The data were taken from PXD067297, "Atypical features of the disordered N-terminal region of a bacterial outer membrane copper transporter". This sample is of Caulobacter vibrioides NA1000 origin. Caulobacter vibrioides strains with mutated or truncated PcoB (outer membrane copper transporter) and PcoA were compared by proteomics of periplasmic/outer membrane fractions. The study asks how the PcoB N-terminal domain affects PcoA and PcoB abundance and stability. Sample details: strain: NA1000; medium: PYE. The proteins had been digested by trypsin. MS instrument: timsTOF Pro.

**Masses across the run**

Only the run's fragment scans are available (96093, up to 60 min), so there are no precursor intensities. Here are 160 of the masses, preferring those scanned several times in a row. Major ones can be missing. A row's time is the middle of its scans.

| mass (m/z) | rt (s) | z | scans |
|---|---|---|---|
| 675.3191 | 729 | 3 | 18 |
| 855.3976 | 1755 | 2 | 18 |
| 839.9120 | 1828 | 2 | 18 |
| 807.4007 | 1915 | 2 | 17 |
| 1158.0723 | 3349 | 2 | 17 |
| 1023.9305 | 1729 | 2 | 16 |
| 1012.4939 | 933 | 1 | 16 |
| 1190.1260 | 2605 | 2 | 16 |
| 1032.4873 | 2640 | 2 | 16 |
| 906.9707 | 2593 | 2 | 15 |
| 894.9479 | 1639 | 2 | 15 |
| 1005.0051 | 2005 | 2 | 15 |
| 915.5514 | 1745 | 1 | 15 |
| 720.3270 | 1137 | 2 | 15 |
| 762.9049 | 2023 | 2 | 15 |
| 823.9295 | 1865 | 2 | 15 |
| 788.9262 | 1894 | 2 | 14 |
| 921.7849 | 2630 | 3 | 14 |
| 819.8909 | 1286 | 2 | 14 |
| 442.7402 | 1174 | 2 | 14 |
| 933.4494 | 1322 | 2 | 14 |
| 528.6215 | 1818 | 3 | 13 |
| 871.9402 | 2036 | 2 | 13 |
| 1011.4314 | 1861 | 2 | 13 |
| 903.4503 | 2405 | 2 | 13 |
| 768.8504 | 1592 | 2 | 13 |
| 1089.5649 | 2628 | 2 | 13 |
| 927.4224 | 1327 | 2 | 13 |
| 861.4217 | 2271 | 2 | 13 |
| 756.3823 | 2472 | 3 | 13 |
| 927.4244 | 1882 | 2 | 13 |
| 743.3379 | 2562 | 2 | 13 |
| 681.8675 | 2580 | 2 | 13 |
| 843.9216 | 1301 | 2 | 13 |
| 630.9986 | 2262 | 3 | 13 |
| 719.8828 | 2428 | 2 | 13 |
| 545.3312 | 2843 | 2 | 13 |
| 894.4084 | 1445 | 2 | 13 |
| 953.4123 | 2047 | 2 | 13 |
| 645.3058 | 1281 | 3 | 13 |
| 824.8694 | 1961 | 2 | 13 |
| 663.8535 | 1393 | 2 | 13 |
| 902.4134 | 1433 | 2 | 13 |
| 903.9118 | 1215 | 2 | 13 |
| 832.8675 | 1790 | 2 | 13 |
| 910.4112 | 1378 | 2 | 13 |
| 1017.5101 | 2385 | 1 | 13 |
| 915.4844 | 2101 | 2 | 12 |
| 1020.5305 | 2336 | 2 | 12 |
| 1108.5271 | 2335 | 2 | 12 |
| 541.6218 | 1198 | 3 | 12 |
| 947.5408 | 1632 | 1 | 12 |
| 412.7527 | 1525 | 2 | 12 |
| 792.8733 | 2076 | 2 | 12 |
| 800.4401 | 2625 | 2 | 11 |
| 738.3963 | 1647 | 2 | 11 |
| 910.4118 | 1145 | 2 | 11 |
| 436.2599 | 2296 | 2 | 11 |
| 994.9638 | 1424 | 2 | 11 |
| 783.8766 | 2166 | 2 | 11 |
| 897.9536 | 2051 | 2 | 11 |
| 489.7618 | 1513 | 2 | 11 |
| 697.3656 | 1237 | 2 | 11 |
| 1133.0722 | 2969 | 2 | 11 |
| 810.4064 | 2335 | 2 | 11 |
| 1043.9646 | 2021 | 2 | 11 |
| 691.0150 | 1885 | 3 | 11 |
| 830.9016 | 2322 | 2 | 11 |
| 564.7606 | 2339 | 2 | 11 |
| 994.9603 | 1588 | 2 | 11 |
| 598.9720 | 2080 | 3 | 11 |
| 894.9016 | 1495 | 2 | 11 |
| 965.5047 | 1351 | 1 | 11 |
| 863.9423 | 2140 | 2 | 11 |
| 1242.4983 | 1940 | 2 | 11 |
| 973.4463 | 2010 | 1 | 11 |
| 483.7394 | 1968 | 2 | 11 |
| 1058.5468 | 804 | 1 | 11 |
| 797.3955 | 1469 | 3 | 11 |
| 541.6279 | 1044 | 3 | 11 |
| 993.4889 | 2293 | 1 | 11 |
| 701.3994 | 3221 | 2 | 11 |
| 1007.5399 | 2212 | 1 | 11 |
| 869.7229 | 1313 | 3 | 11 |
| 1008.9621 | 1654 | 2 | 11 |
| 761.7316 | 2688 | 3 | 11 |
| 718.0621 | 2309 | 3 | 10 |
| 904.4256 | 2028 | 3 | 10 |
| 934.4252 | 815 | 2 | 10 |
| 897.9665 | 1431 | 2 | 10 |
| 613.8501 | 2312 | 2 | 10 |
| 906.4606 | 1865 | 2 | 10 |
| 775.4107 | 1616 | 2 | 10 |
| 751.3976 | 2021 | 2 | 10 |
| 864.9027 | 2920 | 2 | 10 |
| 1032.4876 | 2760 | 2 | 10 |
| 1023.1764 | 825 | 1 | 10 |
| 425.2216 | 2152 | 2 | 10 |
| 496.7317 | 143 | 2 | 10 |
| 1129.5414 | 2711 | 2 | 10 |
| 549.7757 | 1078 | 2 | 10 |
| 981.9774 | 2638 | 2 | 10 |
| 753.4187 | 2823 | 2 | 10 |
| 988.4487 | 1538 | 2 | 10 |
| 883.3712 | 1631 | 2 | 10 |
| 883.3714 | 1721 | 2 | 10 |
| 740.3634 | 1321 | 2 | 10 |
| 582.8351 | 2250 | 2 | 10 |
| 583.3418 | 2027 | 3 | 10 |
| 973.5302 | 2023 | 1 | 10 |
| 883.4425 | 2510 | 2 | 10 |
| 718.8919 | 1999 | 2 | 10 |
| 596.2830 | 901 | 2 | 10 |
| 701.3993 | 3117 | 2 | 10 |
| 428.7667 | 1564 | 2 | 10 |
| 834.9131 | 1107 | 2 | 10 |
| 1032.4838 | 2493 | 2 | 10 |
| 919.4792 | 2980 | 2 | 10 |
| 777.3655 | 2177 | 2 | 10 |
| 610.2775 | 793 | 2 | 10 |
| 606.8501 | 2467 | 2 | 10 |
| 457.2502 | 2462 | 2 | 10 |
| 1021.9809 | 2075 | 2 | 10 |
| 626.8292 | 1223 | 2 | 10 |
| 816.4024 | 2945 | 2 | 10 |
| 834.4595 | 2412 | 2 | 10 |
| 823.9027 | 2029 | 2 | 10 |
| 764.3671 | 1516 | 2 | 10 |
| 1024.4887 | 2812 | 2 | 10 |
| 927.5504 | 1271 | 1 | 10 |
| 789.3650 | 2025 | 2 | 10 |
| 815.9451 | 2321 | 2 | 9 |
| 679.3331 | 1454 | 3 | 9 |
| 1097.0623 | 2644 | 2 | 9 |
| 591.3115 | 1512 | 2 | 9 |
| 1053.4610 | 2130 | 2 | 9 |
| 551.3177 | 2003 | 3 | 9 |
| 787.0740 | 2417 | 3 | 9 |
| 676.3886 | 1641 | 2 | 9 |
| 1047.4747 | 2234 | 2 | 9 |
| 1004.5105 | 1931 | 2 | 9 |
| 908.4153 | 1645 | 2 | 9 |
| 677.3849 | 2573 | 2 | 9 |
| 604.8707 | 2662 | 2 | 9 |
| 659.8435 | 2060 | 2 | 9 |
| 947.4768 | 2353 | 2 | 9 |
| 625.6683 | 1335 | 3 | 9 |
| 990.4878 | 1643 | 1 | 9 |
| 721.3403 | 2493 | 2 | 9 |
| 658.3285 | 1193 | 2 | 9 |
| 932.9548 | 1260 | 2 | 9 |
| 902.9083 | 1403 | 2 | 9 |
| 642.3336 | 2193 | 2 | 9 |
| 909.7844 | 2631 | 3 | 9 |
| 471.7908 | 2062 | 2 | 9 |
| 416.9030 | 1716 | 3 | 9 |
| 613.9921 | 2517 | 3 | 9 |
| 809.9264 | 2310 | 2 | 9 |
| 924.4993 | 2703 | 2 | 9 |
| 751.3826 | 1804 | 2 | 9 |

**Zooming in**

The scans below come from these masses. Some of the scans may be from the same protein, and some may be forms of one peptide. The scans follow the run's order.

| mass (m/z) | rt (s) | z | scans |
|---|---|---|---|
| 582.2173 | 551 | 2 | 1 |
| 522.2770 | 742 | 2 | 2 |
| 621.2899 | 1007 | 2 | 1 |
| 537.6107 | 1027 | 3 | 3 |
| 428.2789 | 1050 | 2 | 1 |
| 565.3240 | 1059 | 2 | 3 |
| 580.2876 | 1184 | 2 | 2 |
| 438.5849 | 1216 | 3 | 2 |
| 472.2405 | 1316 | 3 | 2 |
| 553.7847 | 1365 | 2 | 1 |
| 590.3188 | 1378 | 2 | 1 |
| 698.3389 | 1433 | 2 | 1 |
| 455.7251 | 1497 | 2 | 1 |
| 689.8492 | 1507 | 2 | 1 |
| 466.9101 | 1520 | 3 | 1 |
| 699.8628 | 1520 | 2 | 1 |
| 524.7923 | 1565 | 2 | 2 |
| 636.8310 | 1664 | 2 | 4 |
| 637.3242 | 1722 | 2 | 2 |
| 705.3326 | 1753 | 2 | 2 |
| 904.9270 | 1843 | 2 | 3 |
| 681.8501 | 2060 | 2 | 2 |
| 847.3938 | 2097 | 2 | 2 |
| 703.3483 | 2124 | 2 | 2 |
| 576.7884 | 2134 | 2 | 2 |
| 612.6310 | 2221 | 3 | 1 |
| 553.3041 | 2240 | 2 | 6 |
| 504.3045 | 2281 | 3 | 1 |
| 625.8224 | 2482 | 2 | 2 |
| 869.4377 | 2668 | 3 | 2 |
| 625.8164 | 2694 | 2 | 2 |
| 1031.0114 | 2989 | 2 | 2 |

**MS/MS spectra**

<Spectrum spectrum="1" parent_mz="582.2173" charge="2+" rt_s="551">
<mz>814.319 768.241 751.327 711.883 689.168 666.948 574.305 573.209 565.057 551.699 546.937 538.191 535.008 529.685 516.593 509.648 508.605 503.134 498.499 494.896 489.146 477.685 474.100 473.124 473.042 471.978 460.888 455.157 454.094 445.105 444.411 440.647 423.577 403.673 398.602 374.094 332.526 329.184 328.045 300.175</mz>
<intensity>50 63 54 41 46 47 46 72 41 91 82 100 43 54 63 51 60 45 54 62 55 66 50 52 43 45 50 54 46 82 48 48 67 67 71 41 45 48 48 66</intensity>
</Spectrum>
Fragment assignments: none
Plausible peptides: unassigned

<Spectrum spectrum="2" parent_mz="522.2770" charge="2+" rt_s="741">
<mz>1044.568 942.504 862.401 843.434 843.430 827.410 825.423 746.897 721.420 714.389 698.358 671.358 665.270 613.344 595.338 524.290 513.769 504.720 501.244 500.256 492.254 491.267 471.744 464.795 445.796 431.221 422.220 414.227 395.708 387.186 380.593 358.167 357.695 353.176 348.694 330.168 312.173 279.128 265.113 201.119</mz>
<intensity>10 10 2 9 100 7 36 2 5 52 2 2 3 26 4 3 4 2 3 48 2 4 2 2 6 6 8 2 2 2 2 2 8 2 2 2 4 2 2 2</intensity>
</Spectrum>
Fragment assignments: y2 (312.17); y4 (500.26); y5 (613.34); y6 (714.39); y6++ (357.70); y7 (843.43); y7++ (422.22); y8 (942.50); b3 (330.17); b4 (431.22); y5-H2O (595.34); y6-H2O++ (348.69); y7-H2O (825.42); parent-NH3++ (513.77)
Plausible peptides:
- TVETLSTHR, 99%
Source protein: S-formylglutathione hydrolase (CCNA_02600, A0A0H3CB24)

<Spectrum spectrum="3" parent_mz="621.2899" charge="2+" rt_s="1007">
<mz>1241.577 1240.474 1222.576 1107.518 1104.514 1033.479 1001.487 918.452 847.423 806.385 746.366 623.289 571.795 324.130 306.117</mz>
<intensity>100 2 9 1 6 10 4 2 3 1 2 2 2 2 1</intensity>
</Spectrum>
Fragment assignments: y6 (746.37); y8 (918.45); y9 (1033.48); y10 (1104.51); b3 (324.13); b3-H2O (306.12); parent (1241.58)
Plausible peptides:
- HADATDEDVLR, 99%
Source protein: Potassium channel protein (CCNA_01688, A0A0H3CA15)

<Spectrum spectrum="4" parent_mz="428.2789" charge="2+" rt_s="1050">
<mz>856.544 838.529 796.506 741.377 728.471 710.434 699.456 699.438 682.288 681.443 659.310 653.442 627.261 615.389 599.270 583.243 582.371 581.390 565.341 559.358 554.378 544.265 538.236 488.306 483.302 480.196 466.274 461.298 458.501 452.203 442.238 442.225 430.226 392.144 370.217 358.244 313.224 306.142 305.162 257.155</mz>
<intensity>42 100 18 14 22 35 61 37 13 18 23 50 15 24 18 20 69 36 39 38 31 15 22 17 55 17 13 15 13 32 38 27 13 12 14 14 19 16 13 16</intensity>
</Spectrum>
Fragment assignments: y7 (699.46); b4 (370.22); b5 (483.30); b6 (582.37); b7 (681.44); b5-NH3 (466.27); b6-NH3 (565.34); a6 (554.38); a7 (653.44)
Plausible peptides:
- RGGVLVVR, 98%
Source protein: Potassium channel protein (CCNA_01688, A0A0H3CA15)

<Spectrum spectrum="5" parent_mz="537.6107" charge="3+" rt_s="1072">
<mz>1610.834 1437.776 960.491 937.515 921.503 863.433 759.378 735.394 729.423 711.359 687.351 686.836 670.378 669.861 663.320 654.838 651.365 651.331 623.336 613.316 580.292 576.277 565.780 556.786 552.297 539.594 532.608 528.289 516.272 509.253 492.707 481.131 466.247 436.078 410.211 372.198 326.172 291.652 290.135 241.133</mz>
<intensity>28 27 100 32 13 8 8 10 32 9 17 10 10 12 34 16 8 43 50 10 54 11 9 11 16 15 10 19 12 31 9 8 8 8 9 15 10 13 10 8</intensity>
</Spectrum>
Fragment assignments: y6 (663.32); y8 (863.43); y9 (960.49); y10++ (516.27); b4 (372.20); b5 (509.25); b6 (580.29); b7 (651.33); b7++ (326.17); y7-NH3 (759.38); b10-NH3++ (466.25); a6 (552.30); a7 (623.34)
Plausible peptides:
- RSAGHAAPSLSC[Carbamidomethyl]GALR, 90%
Source protein: Two-component response regulator (CCNA_02854, A0A0H3CBM5)

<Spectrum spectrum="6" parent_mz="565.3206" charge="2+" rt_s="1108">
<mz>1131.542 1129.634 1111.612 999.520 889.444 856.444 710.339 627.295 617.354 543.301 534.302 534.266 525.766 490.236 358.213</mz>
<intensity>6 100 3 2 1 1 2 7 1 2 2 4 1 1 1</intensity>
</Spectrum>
Fragment assignments: y5 (617.35); b8 (856.44); y3-NH3 (358.21); y9-NH3 (999.52); parent (1129.63)
Plausible peptides:
- LGADRIETVR, 60%
- other, 40%
Source protein: Two-component response regulator (CCNA_02854, A0A0H3CBM5), if the peptide is right

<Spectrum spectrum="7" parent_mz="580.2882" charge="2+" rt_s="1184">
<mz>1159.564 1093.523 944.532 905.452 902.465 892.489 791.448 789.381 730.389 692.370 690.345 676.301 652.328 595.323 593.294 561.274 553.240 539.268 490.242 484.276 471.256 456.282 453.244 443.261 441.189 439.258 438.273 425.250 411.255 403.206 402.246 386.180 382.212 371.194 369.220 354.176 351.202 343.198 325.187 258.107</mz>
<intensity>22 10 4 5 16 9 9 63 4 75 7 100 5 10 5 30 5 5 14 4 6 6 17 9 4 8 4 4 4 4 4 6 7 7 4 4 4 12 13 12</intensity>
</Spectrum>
Fragment assignments: y3 (403.21); y4 (490.24); y5 (561.27); y6 (676.30); y7 (789.38); y8 (902.47); b3 (258.11); b4 (371.19); b5 (484.28); y3-NH3 (386.18); b7-H2O (652.33); a4 (343.20); a5 (456.28); parent (1159.56)
Plausible peptides:
- AGELLDASNNR, 99%
Source protein: Small ribosomal subunit protein uS7 (rpsG, B8H415)

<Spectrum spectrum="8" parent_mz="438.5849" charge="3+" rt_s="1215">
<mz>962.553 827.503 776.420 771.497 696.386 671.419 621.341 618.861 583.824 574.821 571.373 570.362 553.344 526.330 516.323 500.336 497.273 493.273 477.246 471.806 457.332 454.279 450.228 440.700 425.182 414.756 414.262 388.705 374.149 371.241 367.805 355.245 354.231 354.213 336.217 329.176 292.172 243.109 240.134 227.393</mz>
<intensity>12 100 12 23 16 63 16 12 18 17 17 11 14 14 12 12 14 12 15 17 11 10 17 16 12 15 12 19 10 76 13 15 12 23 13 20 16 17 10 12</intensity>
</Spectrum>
Fragment assignments: y3 (371.24); y5 (570.36); y6 (671.42); y6++ (336.22); y8 (827.50); y8++ (414.26); b3 (374.15); y3-NH3 (354.21); y5-NH3 (553.34); NQ internal (243.11)
Plausible peptides:
- MNQLGVTAKPVR, 90%
Source protein: D-xylose 1-dehydrogenase (CCNA_03279, A0A0H3CBY5)

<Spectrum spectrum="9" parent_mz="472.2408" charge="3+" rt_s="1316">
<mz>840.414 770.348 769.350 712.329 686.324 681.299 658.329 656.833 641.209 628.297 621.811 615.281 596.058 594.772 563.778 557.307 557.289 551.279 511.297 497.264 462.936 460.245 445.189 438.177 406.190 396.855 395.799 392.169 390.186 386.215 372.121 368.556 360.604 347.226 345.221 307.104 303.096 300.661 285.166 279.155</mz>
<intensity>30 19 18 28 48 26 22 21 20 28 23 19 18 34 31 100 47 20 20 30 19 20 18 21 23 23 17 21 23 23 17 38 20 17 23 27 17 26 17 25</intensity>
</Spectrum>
Fragment assignments: y4 (497.26); y5 (628.30); y9++ (594.77)
Plausible peptides:
- LLHYM[Oxidation]IMHQGR, 70%
- LLHYMIM[Oxidation]HQGR, 15%
Too few site-determining ions to place the modification firmly.
Source protein: Two-component response regulator (CCNA_02854, A0A0H3CBM5)

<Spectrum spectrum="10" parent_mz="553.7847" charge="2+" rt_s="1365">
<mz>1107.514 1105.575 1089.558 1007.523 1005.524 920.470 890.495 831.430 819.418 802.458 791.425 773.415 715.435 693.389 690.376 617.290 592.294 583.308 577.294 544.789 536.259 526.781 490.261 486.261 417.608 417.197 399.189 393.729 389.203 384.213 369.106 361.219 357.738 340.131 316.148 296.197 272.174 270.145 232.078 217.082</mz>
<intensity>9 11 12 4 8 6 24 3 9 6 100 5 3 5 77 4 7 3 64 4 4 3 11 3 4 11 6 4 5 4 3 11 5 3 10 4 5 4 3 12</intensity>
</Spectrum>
Fragment assignments: y3 (361.22); y4 (490.26); y5 (577.29); y6 (690.38); y7 (791.43); y8 (890.50); y9 (1005.52); b2 (217.08); b3 (316.15); b4 (417.20); y7-H2O (773.42); b4-H2O (399.19); a4 (389.20); parent-H2O++ (544.79)
Plausible peptides:
- TDVTLSESVR, 99%
Source protein: D-xylose 1-dehydrogenase (CCNA_03279, A0A0H3CBY5)

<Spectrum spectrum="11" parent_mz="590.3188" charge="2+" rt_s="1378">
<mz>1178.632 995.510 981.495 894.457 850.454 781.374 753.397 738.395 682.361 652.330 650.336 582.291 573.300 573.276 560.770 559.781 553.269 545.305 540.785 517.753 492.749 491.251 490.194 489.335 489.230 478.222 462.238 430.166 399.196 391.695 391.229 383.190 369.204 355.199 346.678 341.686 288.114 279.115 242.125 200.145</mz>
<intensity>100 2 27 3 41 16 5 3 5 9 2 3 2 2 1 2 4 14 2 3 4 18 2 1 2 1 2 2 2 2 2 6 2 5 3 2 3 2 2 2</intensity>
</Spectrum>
Fragment assignments: y5 (545.31); y6 (682.36); y6++ (341.69); y7 (753.40); y8 (850.45); y9 (981.50); y9++ (491.25); y10++ (540.79)
Plausible peptides:
- VVMPAHIGAER, 99%
Source protein: Potassium channel protein (CCNA_01688, A0A0H3CA15)
Apparently also in the isolation window: GETIEVYGEGK [z=2] - y6 (652.33); y7 (781.37); y8 (894.46); y9 (995.51)

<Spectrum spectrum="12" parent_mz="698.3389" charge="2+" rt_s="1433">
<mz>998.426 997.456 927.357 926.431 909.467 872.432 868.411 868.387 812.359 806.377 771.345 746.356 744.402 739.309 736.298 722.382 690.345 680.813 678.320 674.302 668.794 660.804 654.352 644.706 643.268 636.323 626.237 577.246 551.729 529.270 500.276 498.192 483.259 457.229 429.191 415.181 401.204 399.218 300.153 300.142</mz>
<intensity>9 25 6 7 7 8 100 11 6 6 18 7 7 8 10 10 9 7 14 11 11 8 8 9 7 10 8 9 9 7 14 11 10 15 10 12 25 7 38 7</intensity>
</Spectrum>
Fragment assignments: y5 (577.25); y6 (674.30); y7 (771.35); y8 (868.41); y9 (997.46); b3 (300.15); b4 (399.22); b7 (722.38); DLVE internal (457.23)
Plausible peptides:
- ADLVEPPPEDDAK, 99%
Source protein: Uncharacterized protein (CCNA_00729, A0A0H3C7N4)

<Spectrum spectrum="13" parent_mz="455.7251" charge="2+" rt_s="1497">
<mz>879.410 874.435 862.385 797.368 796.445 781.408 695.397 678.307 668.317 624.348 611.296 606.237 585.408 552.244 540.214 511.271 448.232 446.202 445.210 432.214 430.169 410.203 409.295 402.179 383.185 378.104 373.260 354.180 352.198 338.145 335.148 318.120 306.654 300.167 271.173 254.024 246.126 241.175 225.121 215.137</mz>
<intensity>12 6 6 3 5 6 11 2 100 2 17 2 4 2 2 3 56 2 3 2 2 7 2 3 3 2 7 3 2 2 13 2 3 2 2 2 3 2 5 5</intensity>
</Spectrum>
Fragment assignments: y2 (335.15); y3 (448.23); y4 (611.30); y5 (668.32); y6 (781.41); y2-NH3 (318.12); b2-H2O (225.12); b4-H2O (445.21); a2 (215.14)
Plausible peptides:
- ELGYLC[Carbamidomethyl]R, 99%
Source protein: Potassium channel protein (CCNA_01688, A0A0H3CA15)

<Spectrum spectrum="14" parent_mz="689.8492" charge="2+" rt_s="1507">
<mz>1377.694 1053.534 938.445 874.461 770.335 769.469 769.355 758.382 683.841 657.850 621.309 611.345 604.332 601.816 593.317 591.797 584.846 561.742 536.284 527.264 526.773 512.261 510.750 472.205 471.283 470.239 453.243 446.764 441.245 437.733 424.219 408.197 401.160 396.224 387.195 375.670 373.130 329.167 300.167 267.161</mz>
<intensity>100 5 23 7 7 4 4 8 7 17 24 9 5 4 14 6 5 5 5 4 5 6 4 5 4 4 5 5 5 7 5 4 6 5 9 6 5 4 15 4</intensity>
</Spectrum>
Fragment assignments: y3 (387.20); y5 (621.31); y8 (938.45); b5 (441.25); b7 (611.35); b8 (758.38); y6-H2O++ (375.67); b5-NH3 (424.22)
Plausible peptides:
- GGNVLGLM[Oxidation]PHPDR, 90%
Source protein: Phosphoribosylformylglycinamidine synthase subunit PurQ (purQ, Q9A5F3)

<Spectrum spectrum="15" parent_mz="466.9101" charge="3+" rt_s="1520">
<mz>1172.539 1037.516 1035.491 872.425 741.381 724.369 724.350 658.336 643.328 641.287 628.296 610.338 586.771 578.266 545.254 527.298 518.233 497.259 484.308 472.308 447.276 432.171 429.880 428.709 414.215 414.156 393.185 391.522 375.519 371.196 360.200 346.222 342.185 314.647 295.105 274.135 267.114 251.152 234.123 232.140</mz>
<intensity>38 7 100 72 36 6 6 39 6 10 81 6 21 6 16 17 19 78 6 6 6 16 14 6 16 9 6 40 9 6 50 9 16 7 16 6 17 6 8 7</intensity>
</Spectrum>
Fragment assignments: y2 (232.14); y3 (360.20); y4 (497.26); y5 (628.30); y5++ (314.65); y6 (741.38); y6++ (371.20); y7 (872.43); y8 (1035.49); y9 (1172.54); y9++ (586.77); y9+++ (391.52); y10++ (643.33); b4 (527.30); b5 (658.34); y6-NH3 (724.35); y9-NH3++ (578.27); b3-H2O (346.22); LH internal (251.15); LHY internal (414.22); HYM internal (432.17); LHYM internal (545.25)
Plausible peptides:
- LLHYMIMHQGR, 99%
Source protein: Two-component response regulator (CCNA_02854, A0A0H3CBM5)

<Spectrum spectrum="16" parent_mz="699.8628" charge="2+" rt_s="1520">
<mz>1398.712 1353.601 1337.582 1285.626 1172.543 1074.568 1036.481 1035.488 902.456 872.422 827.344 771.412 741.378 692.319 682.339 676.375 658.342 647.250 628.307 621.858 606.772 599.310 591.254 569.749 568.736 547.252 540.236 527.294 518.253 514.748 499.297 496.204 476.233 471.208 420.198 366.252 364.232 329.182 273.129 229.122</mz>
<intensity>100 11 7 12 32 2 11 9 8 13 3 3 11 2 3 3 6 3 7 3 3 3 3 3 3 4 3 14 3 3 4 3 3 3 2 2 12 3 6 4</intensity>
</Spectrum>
The same neutral mass as scan 15, in a different charge state and at about the same time. Recurring here: scan 15's b4, b5, y5, y6, y7, y8 and y9.
Fragment assignments: y5 (628.31); y6 (741.38); y7 (872.42); y8 (1035.49); y8++ (518.25); y9 (1172.54); y10 (1285.63); b3 (364.23); b4 (527.29); b5 (658.34); b6 (771.41); b7 (902.46); parent (1398.71)
Plausible peptides:
- LLHYMIMHQGR, 99%
Source protein: Two-component response regulator (CCNA_02854, A0A0H3CBM5)

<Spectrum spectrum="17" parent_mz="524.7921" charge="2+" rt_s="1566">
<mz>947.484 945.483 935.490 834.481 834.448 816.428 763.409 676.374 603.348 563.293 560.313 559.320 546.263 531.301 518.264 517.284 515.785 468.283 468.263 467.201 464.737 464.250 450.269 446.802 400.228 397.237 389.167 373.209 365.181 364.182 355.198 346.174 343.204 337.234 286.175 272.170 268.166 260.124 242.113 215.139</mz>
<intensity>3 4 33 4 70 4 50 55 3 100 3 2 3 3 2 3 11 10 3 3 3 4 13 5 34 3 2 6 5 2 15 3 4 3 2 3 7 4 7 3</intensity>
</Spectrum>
Fragment assignments: y2 (272.17); y3 (343.20); y4 (400.23); y5 (563.29); y6 (676.37); y7 (763.41); y8 (834.45); y9 (935.49); b2 (215.14); b3 (286.18); b4 (373.21); y5-NH3 (546.26); y8-H2O (816.43); b3-H2O (268.17); b4-H2O (355.20); b5-H2O (468.28); parent-H2O++ (515.79); TAS-H2O internal (242.11); TAS internal (260.12)
Plausible peptides:
- LTASIYGAPR, 99%
Source protein: Uncharacterized protein (CCNA_00729, A0A0H3C7N4)

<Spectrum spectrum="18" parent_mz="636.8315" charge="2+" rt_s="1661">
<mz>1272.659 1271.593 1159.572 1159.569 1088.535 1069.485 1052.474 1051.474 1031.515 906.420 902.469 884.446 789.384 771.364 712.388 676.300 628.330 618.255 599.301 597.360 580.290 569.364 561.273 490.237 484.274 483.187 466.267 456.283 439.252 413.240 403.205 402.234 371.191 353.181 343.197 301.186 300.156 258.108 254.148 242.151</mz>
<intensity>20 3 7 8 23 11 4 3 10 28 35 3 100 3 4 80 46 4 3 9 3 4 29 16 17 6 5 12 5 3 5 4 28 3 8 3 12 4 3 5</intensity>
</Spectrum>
Compared with scan 7, this peptide measures about 113.09 Da heavier. The peaks in common include scan 7's y3, y4, y5, y6, y7 and y8. Moved by the same mass: that scan's b3 to 371.19 (b4 here), b4 to 484.27 (b5 here), b5 to 597.36 (b6 here).
Fragment assignments: y3 (403.21); y4 (490.24); y5 (561.27); y6 (676.30); y7 (789.38); y8 (902.47); y9 (1031.52); y10 (1088.54); y11 (1159.57); y11++ (580.29); b3 (242.15); b4 (371.19); b5 (484.27); b6 (597.36); b7 (712.39); b4-H2O (353.18); b5-H2O (466.27); a4 (343.20); a5 (456.28); a6 (569.36); parent (1272.66); AGE internal (258.11); GEL internal (300.16); GELL internal (413.24)
Plausible peptides:
- LAGELLDASNNR, 99%
Source protein: Small ribosomal subunit protein uS7 (rpsG, B8H415)
Apparently also in the isolation window: GFYDYPETGPK [z=2] - y3 (301.19); y4 (402.23); b4 (483.19); y6 (628.33); y8 (906.42); y9 (1069.49)

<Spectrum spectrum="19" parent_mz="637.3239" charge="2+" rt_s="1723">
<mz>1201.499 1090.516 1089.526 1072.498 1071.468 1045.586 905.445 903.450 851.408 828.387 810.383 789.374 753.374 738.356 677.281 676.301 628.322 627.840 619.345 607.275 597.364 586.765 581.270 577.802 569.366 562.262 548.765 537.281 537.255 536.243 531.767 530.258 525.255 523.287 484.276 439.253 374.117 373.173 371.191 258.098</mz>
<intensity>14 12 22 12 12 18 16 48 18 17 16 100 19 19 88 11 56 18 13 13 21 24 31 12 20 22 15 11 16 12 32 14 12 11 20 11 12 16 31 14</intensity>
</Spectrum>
Fragment assignments: y5 (562.26); y6 (677.28); y8 (903.45); y10 (1089.53); b4 (371.19); b5 (484.28); b6 (597.36); y10-NH3 (1072.50); a6 (569.37); parent-H2O++ (628.32)
Plausible peptides:
- LAGELLDASNN[Deamidated]R, 50%
- LAGELLDASN[Deamidated]NR, 20%
- other, 30%
Too few site-determining ions to place the modification firmly.
Source protein: Small ribosomal subunit protein uS7 (rpsG, B8H415), if the peptide is right

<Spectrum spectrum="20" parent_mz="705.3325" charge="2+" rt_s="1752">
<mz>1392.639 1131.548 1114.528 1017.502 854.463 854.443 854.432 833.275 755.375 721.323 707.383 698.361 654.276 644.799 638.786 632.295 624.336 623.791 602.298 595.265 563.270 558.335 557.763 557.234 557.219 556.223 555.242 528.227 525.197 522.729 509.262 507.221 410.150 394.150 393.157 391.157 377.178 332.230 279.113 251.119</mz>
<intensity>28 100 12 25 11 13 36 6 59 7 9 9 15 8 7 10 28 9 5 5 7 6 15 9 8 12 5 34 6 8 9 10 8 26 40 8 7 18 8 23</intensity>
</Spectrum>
Fragment assignments: y3 (332.23); y5 (624.34); y6 (755.38); y7 (854.44); y8 (1017.50); y8++ (509.26); y9 (1131.55); b2 (279.11); b3 (393.16); b4 (556.22); y9-NH3 (1114.53); y9-NH3++ (557.76); a2 (251.12); a4 (528.23)
Plausible peptides:
- FMNYVMYEGKK, 99%
Source protein: Small ribosomal subunit protein uS7 (rpsG, B8H415)

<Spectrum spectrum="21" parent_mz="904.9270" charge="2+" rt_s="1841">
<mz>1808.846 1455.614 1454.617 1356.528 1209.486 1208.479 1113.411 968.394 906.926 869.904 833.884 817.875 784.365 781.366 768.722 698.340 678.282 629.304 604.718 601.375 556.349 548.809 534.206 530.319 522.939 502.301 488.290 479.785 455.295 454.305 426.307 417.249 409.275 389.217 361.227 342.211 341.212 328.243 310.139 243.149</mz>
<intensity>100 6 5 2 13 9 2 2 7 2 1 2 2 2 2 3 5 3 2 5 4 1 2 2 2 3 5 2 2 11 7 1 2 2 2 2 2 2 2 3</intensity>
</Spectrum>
Fragment assignments: y10 (1208.48); y11++ (678.28); y12 (1454.62); y13++ (784.37); y14++ (833.88); b5 (454.31); b6 (601.38); a5 (426.31); parent (1808.85); y10 13C (1209.49); y12 13C (1455.61)
Plausible peptides:
- AAVIVFPGSNC[Carbamidomethyl]DRDC[Carbamidomethyl]K, 90%
Source protein: Phosphoribosylformylglycinamidine synthase subunit PurQ (purQ, Q9A5F3)

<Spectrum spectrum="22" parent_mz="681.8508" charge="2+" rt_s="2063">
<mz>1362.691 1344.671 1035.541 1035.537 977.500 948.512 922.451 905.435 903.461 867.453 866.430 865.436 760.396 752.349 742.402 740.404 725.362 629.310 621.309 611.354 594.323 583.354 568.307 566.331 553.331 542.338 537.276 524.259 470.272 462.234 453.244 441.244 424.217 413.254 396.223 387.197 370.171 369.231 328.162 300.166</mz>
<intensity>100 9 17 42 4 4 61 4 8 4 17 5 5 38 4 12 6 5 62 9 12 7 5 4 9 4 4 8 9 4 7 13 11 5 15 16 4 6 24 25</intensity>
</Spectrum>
Compared with scan 14, this peptide measures about 16.00 Da lighter. Recurring here: scan 14's b5, b7, y3 and y5. Moved by the same mass: that scan's b8 to 742.40, y8 to 922.45.
Fragment assignments: y3 (387.20); y4 (524.26); y5 (621.31); y6 (752.35); y7 (865.44); y8 (922.45); y9 (1035.54); b4 (328.16); b5 (441.24); b7 (611.35); b8 (742.40); b11++ (537.28); y3-NH3 (370.17); y8-NH3 (905.44); b5-NH3 (424.22); b7-NH3 (594.32); b8-NH3 (725.36); a4 (300.17); a7 (583.35); parent (1362.69)
Plausible peptides:
- GGNVLGLMPHPDR, 99%
Source protein: Phosphoribosylformylglycinamidine synthase subunit PurQ (purQ, Q9A5F3)

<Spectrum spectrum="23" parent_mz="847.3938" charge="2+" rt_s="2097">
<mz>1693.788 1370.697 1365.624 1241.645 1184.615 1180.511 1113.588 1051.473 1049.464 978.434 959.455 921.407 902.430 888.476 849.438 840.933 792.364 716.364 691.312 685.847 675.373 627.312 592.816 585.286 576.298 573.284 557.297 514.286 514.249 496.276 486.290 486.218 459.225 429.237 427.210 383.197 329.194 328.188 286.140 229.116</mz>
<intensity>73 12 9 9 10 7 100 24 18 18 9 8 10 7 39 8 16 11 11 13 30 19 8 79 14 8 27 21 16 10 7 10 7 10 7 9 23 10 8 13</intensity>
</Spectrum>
Fragment assignments: y3 (329.19); y8 (792.36); y9 (921.41); y10 (978.43); y11 (1049.46); y12 (1180.51); b5 (514.29); b7 (716.36); b9 (902.43); b10 (959.46); b4-H2O (383.20); b5-H2O (496.28); b6-H2O (627.31); a5 (486.29); parent (1693.79)
Plausible peptides:
- ELASLMAGEGYGGEPGR, 90%
Source protein: Uncharacterized protein (CCNA_00729, A0A0H3C7N4)

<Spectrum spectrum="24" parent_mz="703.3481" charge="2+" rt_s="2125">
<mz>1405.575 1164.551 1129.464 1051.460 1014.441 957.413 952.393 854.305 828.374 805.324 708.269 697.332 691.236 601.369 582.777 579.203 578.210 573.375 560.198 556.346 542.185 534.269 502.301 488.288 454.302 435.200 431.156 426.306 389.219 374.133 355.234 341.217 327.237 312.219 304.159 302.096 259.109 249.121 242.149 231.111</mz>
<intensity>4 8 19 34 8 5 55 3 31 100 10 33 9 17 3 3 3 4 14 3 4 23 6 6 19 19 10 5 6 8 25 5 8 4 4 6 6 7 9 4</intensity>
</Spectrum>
Relative to scan 21, the neutral mass is about 403.16 Da lighter. Shared peaks include that scan's b5 and b6. Moved by the same mass, divided by the ion's charge: scan 21's y10 to 805.32 (y7 here), y12 to 1051.46 (y9 here), y13++ to 582.78 (y10++ here).
Fragment assignments: y6 (708.27); y7 (805.32); y8 (952.39); y9 (1051.46); y10 (1164.55); y10++ (582.78); b3 (242.15); b4 (355.23); b5 (454.30); b6 (601.37); a4 (327.24); a5 (426.31); a6 (573.38)
Plausible peptides:
- AAVIVFPGSNC[Carbamidomethyl]DR, 90%
Source protein: Phosphoribosylformylglycinamidine synthase subunit PurQ (purQ, Q9A5F3)
Apparently also in the isolation window: EFDGEMYVMER [z=2] - y2 (304.16); y3 (435.20); y4 (534.27); b5 (578.21); y5 (697.33); y6 (828.37); y7 (957.41); y8 (1014.44); y9 (1129.46)

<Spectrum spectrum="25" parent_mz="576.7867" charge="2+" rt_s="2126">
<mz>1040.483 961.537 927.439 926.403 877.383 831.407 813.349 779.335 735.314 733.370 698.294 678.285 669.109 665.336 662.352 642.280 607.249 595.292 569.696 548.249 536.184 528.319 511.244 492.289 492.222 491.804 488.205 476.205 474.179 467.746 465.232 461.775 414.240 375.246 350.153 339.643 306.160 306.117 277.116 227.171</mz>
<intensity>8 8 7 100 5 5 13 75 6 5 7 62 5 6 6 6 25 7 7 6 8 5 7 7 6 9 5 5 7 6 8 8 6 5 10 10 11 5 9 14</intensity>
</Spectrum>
Fragment assignments: y2 (306.16); y4 (492.22); y5 (607.25); y6 (678.29); y6++ (339.64); y7 (779.34); y8 (926.40); b2 (227.17); y9-H2O++ (511.24); b5-H2O (528.32)
Plausible peptides:
- ILFTADADMR, 99%
Source protein: Uncharacterized protein (CCNA_00729, A0A0H3C7N4)

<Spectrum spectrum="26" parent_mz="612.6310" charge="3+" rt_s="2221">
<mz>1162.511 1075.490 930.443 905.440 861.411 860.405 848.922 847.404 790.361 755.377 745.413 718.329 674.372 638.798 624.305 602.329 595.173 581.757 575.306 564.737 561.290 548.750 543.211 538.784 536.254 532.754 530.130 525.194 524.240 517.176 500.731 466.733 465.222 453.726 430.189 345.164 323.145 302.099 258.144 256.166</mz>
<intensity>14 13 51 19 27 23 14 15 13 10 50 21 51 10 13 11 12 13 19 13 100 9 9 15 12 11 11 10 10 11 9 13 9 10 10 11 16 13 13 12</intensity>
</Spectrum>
Fragment assignments: y5 (561.29); y6 (674.37); y7 (745.41); y8 (905.44); y14++ (847.40); b7 (860.41); b10 (1162.51); b10++ (581.76); y4-H2O (430.19); EDG internal (302.10)
Plausible peptides:
- AAWRPYDAC[Carbamidomethyl]ALIEDGK, 90%
Source protein: S-formylglutathione hydrolase (CCNA_02600, A0A0H3CB24)

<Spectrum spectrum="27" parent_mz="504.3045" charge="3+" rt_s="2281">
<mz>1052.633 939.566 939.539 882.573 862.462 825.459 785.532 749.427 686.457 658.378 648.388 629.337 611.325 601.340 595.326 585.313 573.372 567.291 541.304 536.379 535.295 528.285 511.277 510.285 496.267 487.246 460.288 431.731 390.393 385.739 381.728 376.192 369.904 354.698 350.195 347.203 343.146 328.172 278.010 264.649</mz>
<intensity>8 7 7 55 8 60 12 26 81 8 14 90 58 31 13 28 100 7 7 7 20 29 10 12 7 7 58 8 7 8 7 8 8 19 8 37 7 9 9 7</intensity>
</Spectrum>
Fragment assignments: y3 (347.20); y4 (460.29); y5 (573.37); y6 (686.46); y7 (785.53); y8 (882.57); b3 (328.17); b5 (528.29); b5++ (264.65); b6 (629.34); b8 (825.46); b5-H2O (510.29); b6-H2O (611.33); b7-H2O++ (354.70); a6 (601.34); PVLIL internal (536.38)
Plausible peptides:
- RGNVTTPVLILTAR, 99%
Source protein: Two-component response regulator (CCNA_02854, A0A0H3CBM5)

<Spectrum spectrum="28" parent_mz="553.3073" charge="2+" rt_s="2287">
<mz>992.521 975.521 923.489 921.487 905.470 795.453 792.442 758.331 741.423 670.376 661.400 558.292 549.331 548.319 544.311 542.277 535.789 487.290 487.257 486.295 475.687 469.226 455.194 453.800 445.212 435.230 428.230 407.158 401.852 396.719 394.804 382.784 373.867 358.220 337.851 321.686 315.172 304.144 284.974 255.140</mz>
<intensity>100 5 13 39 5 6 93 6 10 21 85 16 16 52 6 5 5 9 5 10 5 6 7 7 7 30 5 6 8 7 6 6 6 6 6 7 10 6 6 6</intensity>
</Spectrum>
Fragment assignments: y3 (435.23); y4 (548.32); y5 (661.40); y6 (792.44); y6++ (396.72); y7 (921.49); y8 (992.52); b4 (445.21); b5 (558.29); y2-NH3 (255.14); parent-H2O++ (544.31); EMIL internal (487.26); ILYP internal (487.29)
Plausible peptides:
- IAEMILYPR, 99%
Source protein: Potassium channel protein (CCNA_01688, A0A0H3CA15)

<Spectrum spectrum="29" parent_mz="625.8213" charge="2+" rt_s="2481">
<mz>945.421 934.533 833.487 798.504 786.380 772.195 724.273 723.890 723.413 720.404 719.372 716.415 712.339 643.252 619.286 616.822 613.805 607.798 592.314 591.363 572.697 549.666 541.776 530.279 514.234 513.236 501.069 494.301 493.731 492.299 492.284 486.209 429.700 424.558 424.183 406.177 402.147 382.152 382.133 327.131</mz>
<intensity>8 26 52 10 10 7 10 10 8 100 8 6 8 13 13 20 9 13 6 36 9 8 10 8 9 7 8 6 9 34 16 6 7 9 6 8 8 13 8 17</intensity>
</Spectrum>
Fragment assignments: y4 (492.30); y5 (591.36); y6 (720.40); y7 (833.49); y8 (934.53); b5-H2O (513.24); b6-NH3 (643.25); parent-H2O++ (616.82)
Plausible peptides:
- DSNTIEVFIGR, 99%
Source protein: Two-component response regulator (CCNA_02854, A0A0H3CBM5)

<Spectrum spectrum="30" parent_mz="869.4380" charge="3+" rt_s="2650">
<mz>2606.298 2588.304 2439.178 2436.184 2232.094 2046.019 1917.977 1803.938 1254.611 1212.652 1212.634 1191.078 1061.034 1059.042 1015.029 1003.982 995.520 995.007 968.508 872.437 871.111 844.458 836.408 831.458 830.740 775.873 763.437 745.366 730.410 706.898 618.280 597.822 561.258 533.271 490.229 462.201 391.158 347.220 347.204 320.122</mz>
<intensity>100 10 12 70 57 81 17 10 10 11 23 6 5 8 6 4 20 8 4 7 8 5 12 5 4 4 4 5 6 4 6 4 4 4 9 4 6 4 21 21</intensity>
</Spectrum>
Fragment assignments: y6 (730.41); y7 (831.46); y8 (968.51); y10 (1212.63); y14++ (844.46); y16 (1917.98); y17++ (995.01); y18 (2046.02); y19++ (1059.04); y20 (2232.09); y22 (2436.18); y23+++ (836.41); b5 (490.23); b6 (561.26); b7 (618.28); y10-H2O++ (597.82); a6 (533.27); parent (2606.30); GFD internal (320.12); AGFD internal (391.16)
Plausible peptides:
- VAGFDAGADDYLAKPFHTEELLAR, 90%
Source protein: Two-component response regulator (CCNA_02854, A0A0H3CBM5)

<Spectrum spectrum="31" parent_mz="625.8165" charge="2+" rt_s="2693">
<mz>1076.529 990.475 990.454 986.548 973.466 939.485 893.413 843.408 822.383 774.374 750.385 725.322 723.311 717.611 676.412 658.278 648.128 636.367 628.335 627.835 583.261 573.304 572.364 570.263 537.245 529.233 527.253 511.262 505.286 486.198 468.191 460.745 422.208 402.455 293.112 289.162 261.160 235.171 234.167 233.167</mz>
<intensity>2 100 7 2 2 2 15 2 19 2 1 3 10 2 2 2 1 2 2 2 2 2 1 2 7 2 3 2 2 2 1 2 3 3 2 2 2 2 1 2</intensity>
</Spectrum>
Fragment assignments: y4 (422.21); y6 (723.31); y7 (822.38); y8 (893.41); y9 (990.48); b2 (261.16); a2 (233.17)
Plausible peptides:
- FLPAVWDSMGK, 99%
Source protein: D-xylose 1-dehydrogenase (CCNA_03279, A0A0H3CBY5)

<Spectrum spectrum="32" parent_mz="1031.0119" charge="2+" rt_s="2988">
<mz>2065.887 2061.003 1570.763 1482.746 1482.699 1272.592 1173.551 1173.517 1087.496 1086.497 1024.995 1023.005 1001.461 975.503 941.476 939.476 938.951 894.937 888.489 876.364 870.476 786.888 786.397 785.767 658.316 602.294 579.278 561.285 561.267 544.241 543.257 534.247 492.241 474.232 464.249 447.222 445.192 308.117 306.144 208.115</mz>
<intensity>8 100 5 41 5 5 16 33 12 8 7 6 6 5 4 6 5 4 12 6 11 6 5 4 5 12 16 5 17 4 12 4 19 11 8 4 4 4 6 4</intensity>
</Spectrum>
Fragment assignments: y5 (602.29); y7 (876.36); y9 (1086.50); y10 (1173.55); y11 (1272.59); y13 (1482.75); b5 (492.24); b6 (579.28); b9 (888.49); b10 (975.50); b5-H2O (474.23); b6-H2O (561.27); b7-H2O (658.32); b9-H2O (870.48); a5 (464.25); parent (2061.00); SAF internal (306.14)
Plausible peptides:
- SVSAFSPIVSPLNC[Carbamidomethyl]PWGDK, 90%
Source protein: S-formylglutathione hydrolase (CCNA_02600, A0A0H3CB24)

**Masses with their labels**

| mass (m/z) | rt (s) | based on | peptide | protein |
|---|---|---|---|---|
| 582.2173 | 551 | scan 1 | not assigned | - |
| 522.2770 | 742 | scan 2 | TVETLSTHR | S-formylglutathione hydrolase (A0A0H3CB24) |
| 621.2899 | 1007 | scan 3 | HADATDEDVLR | Potassium channel protein (A0A0H3CA15) |
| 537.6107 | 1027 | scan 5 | RSAGHAAPSLSC[Carbamidomethyl]GALR | Two-component response regulator (A0A0H3CBM5) |
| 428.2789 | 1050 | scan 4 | RGGVLVVR | Potassium channel protein (A0A0H3CA15) |
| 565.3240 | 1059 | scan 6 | LGADRIETVR (uncertain) | Two-component response regulator (A0A0H3CBM5), if the peptide is right |
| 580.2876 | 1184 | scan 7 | AGELLDASNNR | rpsG |
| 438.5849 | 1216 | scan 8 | MNQLGVTAKPVR | D-xylose 1-dehydrogenase (A0A0H3CBY5) |
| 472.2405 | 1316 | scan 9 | LLHYM[Oxidation]IMHQGR (site uncertain) | Two-component response regulator (A0A0H3CBM5) |
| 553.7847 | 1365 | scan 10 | TDVTLSESVR | D-xylose 1-dehydrogenase (A0A0H3CBY5) |
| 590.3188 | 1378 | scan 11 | VVMPAHIGAER | Potassium channel protein (A0A0H3CA15) |
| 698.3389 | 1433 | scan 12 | ADLVEPPPEDDAK | Uncharacterized protein (A0A0H3C7N4) |
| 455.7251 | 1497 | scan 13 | ELGYLC[Carbamidomethyl]R | Potassium channel protein (A0A0H3CA15) |
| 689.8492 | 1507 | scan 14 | GGNVLGLM[Oxidation]PHPDR | purQ |
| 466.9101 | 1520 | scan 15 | LLHYMIMHQGR | Two-component response regulator (A0A0H3CBM5) |
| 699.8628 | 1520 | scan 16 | LLHYMIMHQGR | Two-component response regulator (A0A0H3CBM5) |
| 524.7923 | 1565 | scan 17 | LTASIYGAPR | Uncharacterized protein (A0A0H3C7N4) |
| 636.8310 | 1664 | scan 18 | LAGELLDASNNR | rpsG |
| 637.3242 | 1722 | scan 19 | LAGELLDASNN[Deamidated]R (only a guess) | rpsG, if the peptide is right |
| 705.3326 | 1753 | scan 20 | FMNYVMYEGKK | rpsG |
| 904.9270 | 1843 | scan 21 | AAVIVFPGSNC[Carbamidomethyl]DRDC[Carbamidomethyl]K | purQ |
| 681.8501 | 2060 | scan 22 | GGNVLGLMPHPDR | purQ |
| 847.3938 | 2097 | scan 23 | ELASLMAGEGYGGEPGR | Uncharacterized protein (A0A0H3C7N4) |
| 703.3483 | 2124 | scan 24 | AAVIVFPGSNC[Carbamidomethyl]DR | purQ |
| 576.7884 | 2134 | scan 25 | ILFTADADMR | Uncharacterized protein (A0A0H3C7N4) |
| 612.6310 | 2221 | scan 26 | AAWRPYDAC[Carbamidomethyl]ALIEDGK | S-formylglutathione hydrolase (A0A0H3CB24) |
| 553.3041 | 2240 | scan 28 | IAEMILYPR | Potassium channel protein (A0A0H3CA15) |
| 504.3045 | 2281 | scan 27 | RGNVTTPVLILTAR | Two-component response regulator (A0A0H3CBM5) |
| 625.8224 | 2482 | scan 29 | DSNTIEVFIGR | Two-component response regulator (A0A0H3CBM5) |
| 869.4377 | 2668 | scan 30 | VAGFDAGADDYLAKPFHTEELLAR | Two-component response regulator (A0A0H3CBM5) |
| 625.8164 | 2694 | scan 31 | FLPAVWDSMGK | D-xylose 1-dehydrogenase (A0A0H3CBY5) |
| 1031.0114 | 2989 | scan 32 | SVSAFSPIVSPLNC[Carbamidomethyl]PWGDK | S-formylglutathione hydrolase (A0A0H3CB24) |

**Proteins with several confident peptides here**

- Scans 2, 26 and 32: 3 peptides of S-formylglutathione hydrolase (CCNA_02600, A0A0H3CB24). These scans cover residues 2-10, 165-183 and 194-209 of its 277 residues.
- Scans 3, 4, 11, 13 and 28: 5 peptides of Potassium channel protein (CCNA_01688, A0A0H3CA15). These scans cover residues 159-176, 233-252 and 300-307 of its 347 residues.
- Scans 5, 9, 15, 16, 27, 29 and 30: 5 peptides of Two-component response regulator (CCNA_02854, A0A0H3CBM5). These scans cover residues 68-81, 88-111, 118-133, 157-167 and 186-196 of its 225 residues. Scan 6 may belong here too.
- Scans 7, 18 and 20: 3 peptides of Small ribosomal subunit protein uS7 (rpsG, B8H415). These scans cover residues 26-36 and 121-132 of its 157 residues. Scan 19 may belong here too.
- Scans 8, 10 and 31: 3 peptides of D-xylose 1-dehydrogenase (CCNA_03279, A0A0H3CBY5). These scans cover residues 52-73 and 252-262 of its 278 residues.
- Scans 12, 17, 23 and 25: 4 peptides of Uncharacterized protein (CCNA_00729, A0A0H3C7N4). These scans cover residues 9-18, 110-126, 230-242 and 299-308 of its 434 residues.
- Scans 14, 21, 22 and 24: 3 peptides of Phosphoribosylformylglycinamidine synthase subunit PurQ (purQ, Q9A5F3). These scans cover residues 3-18 and 186-198 of its 220 residues.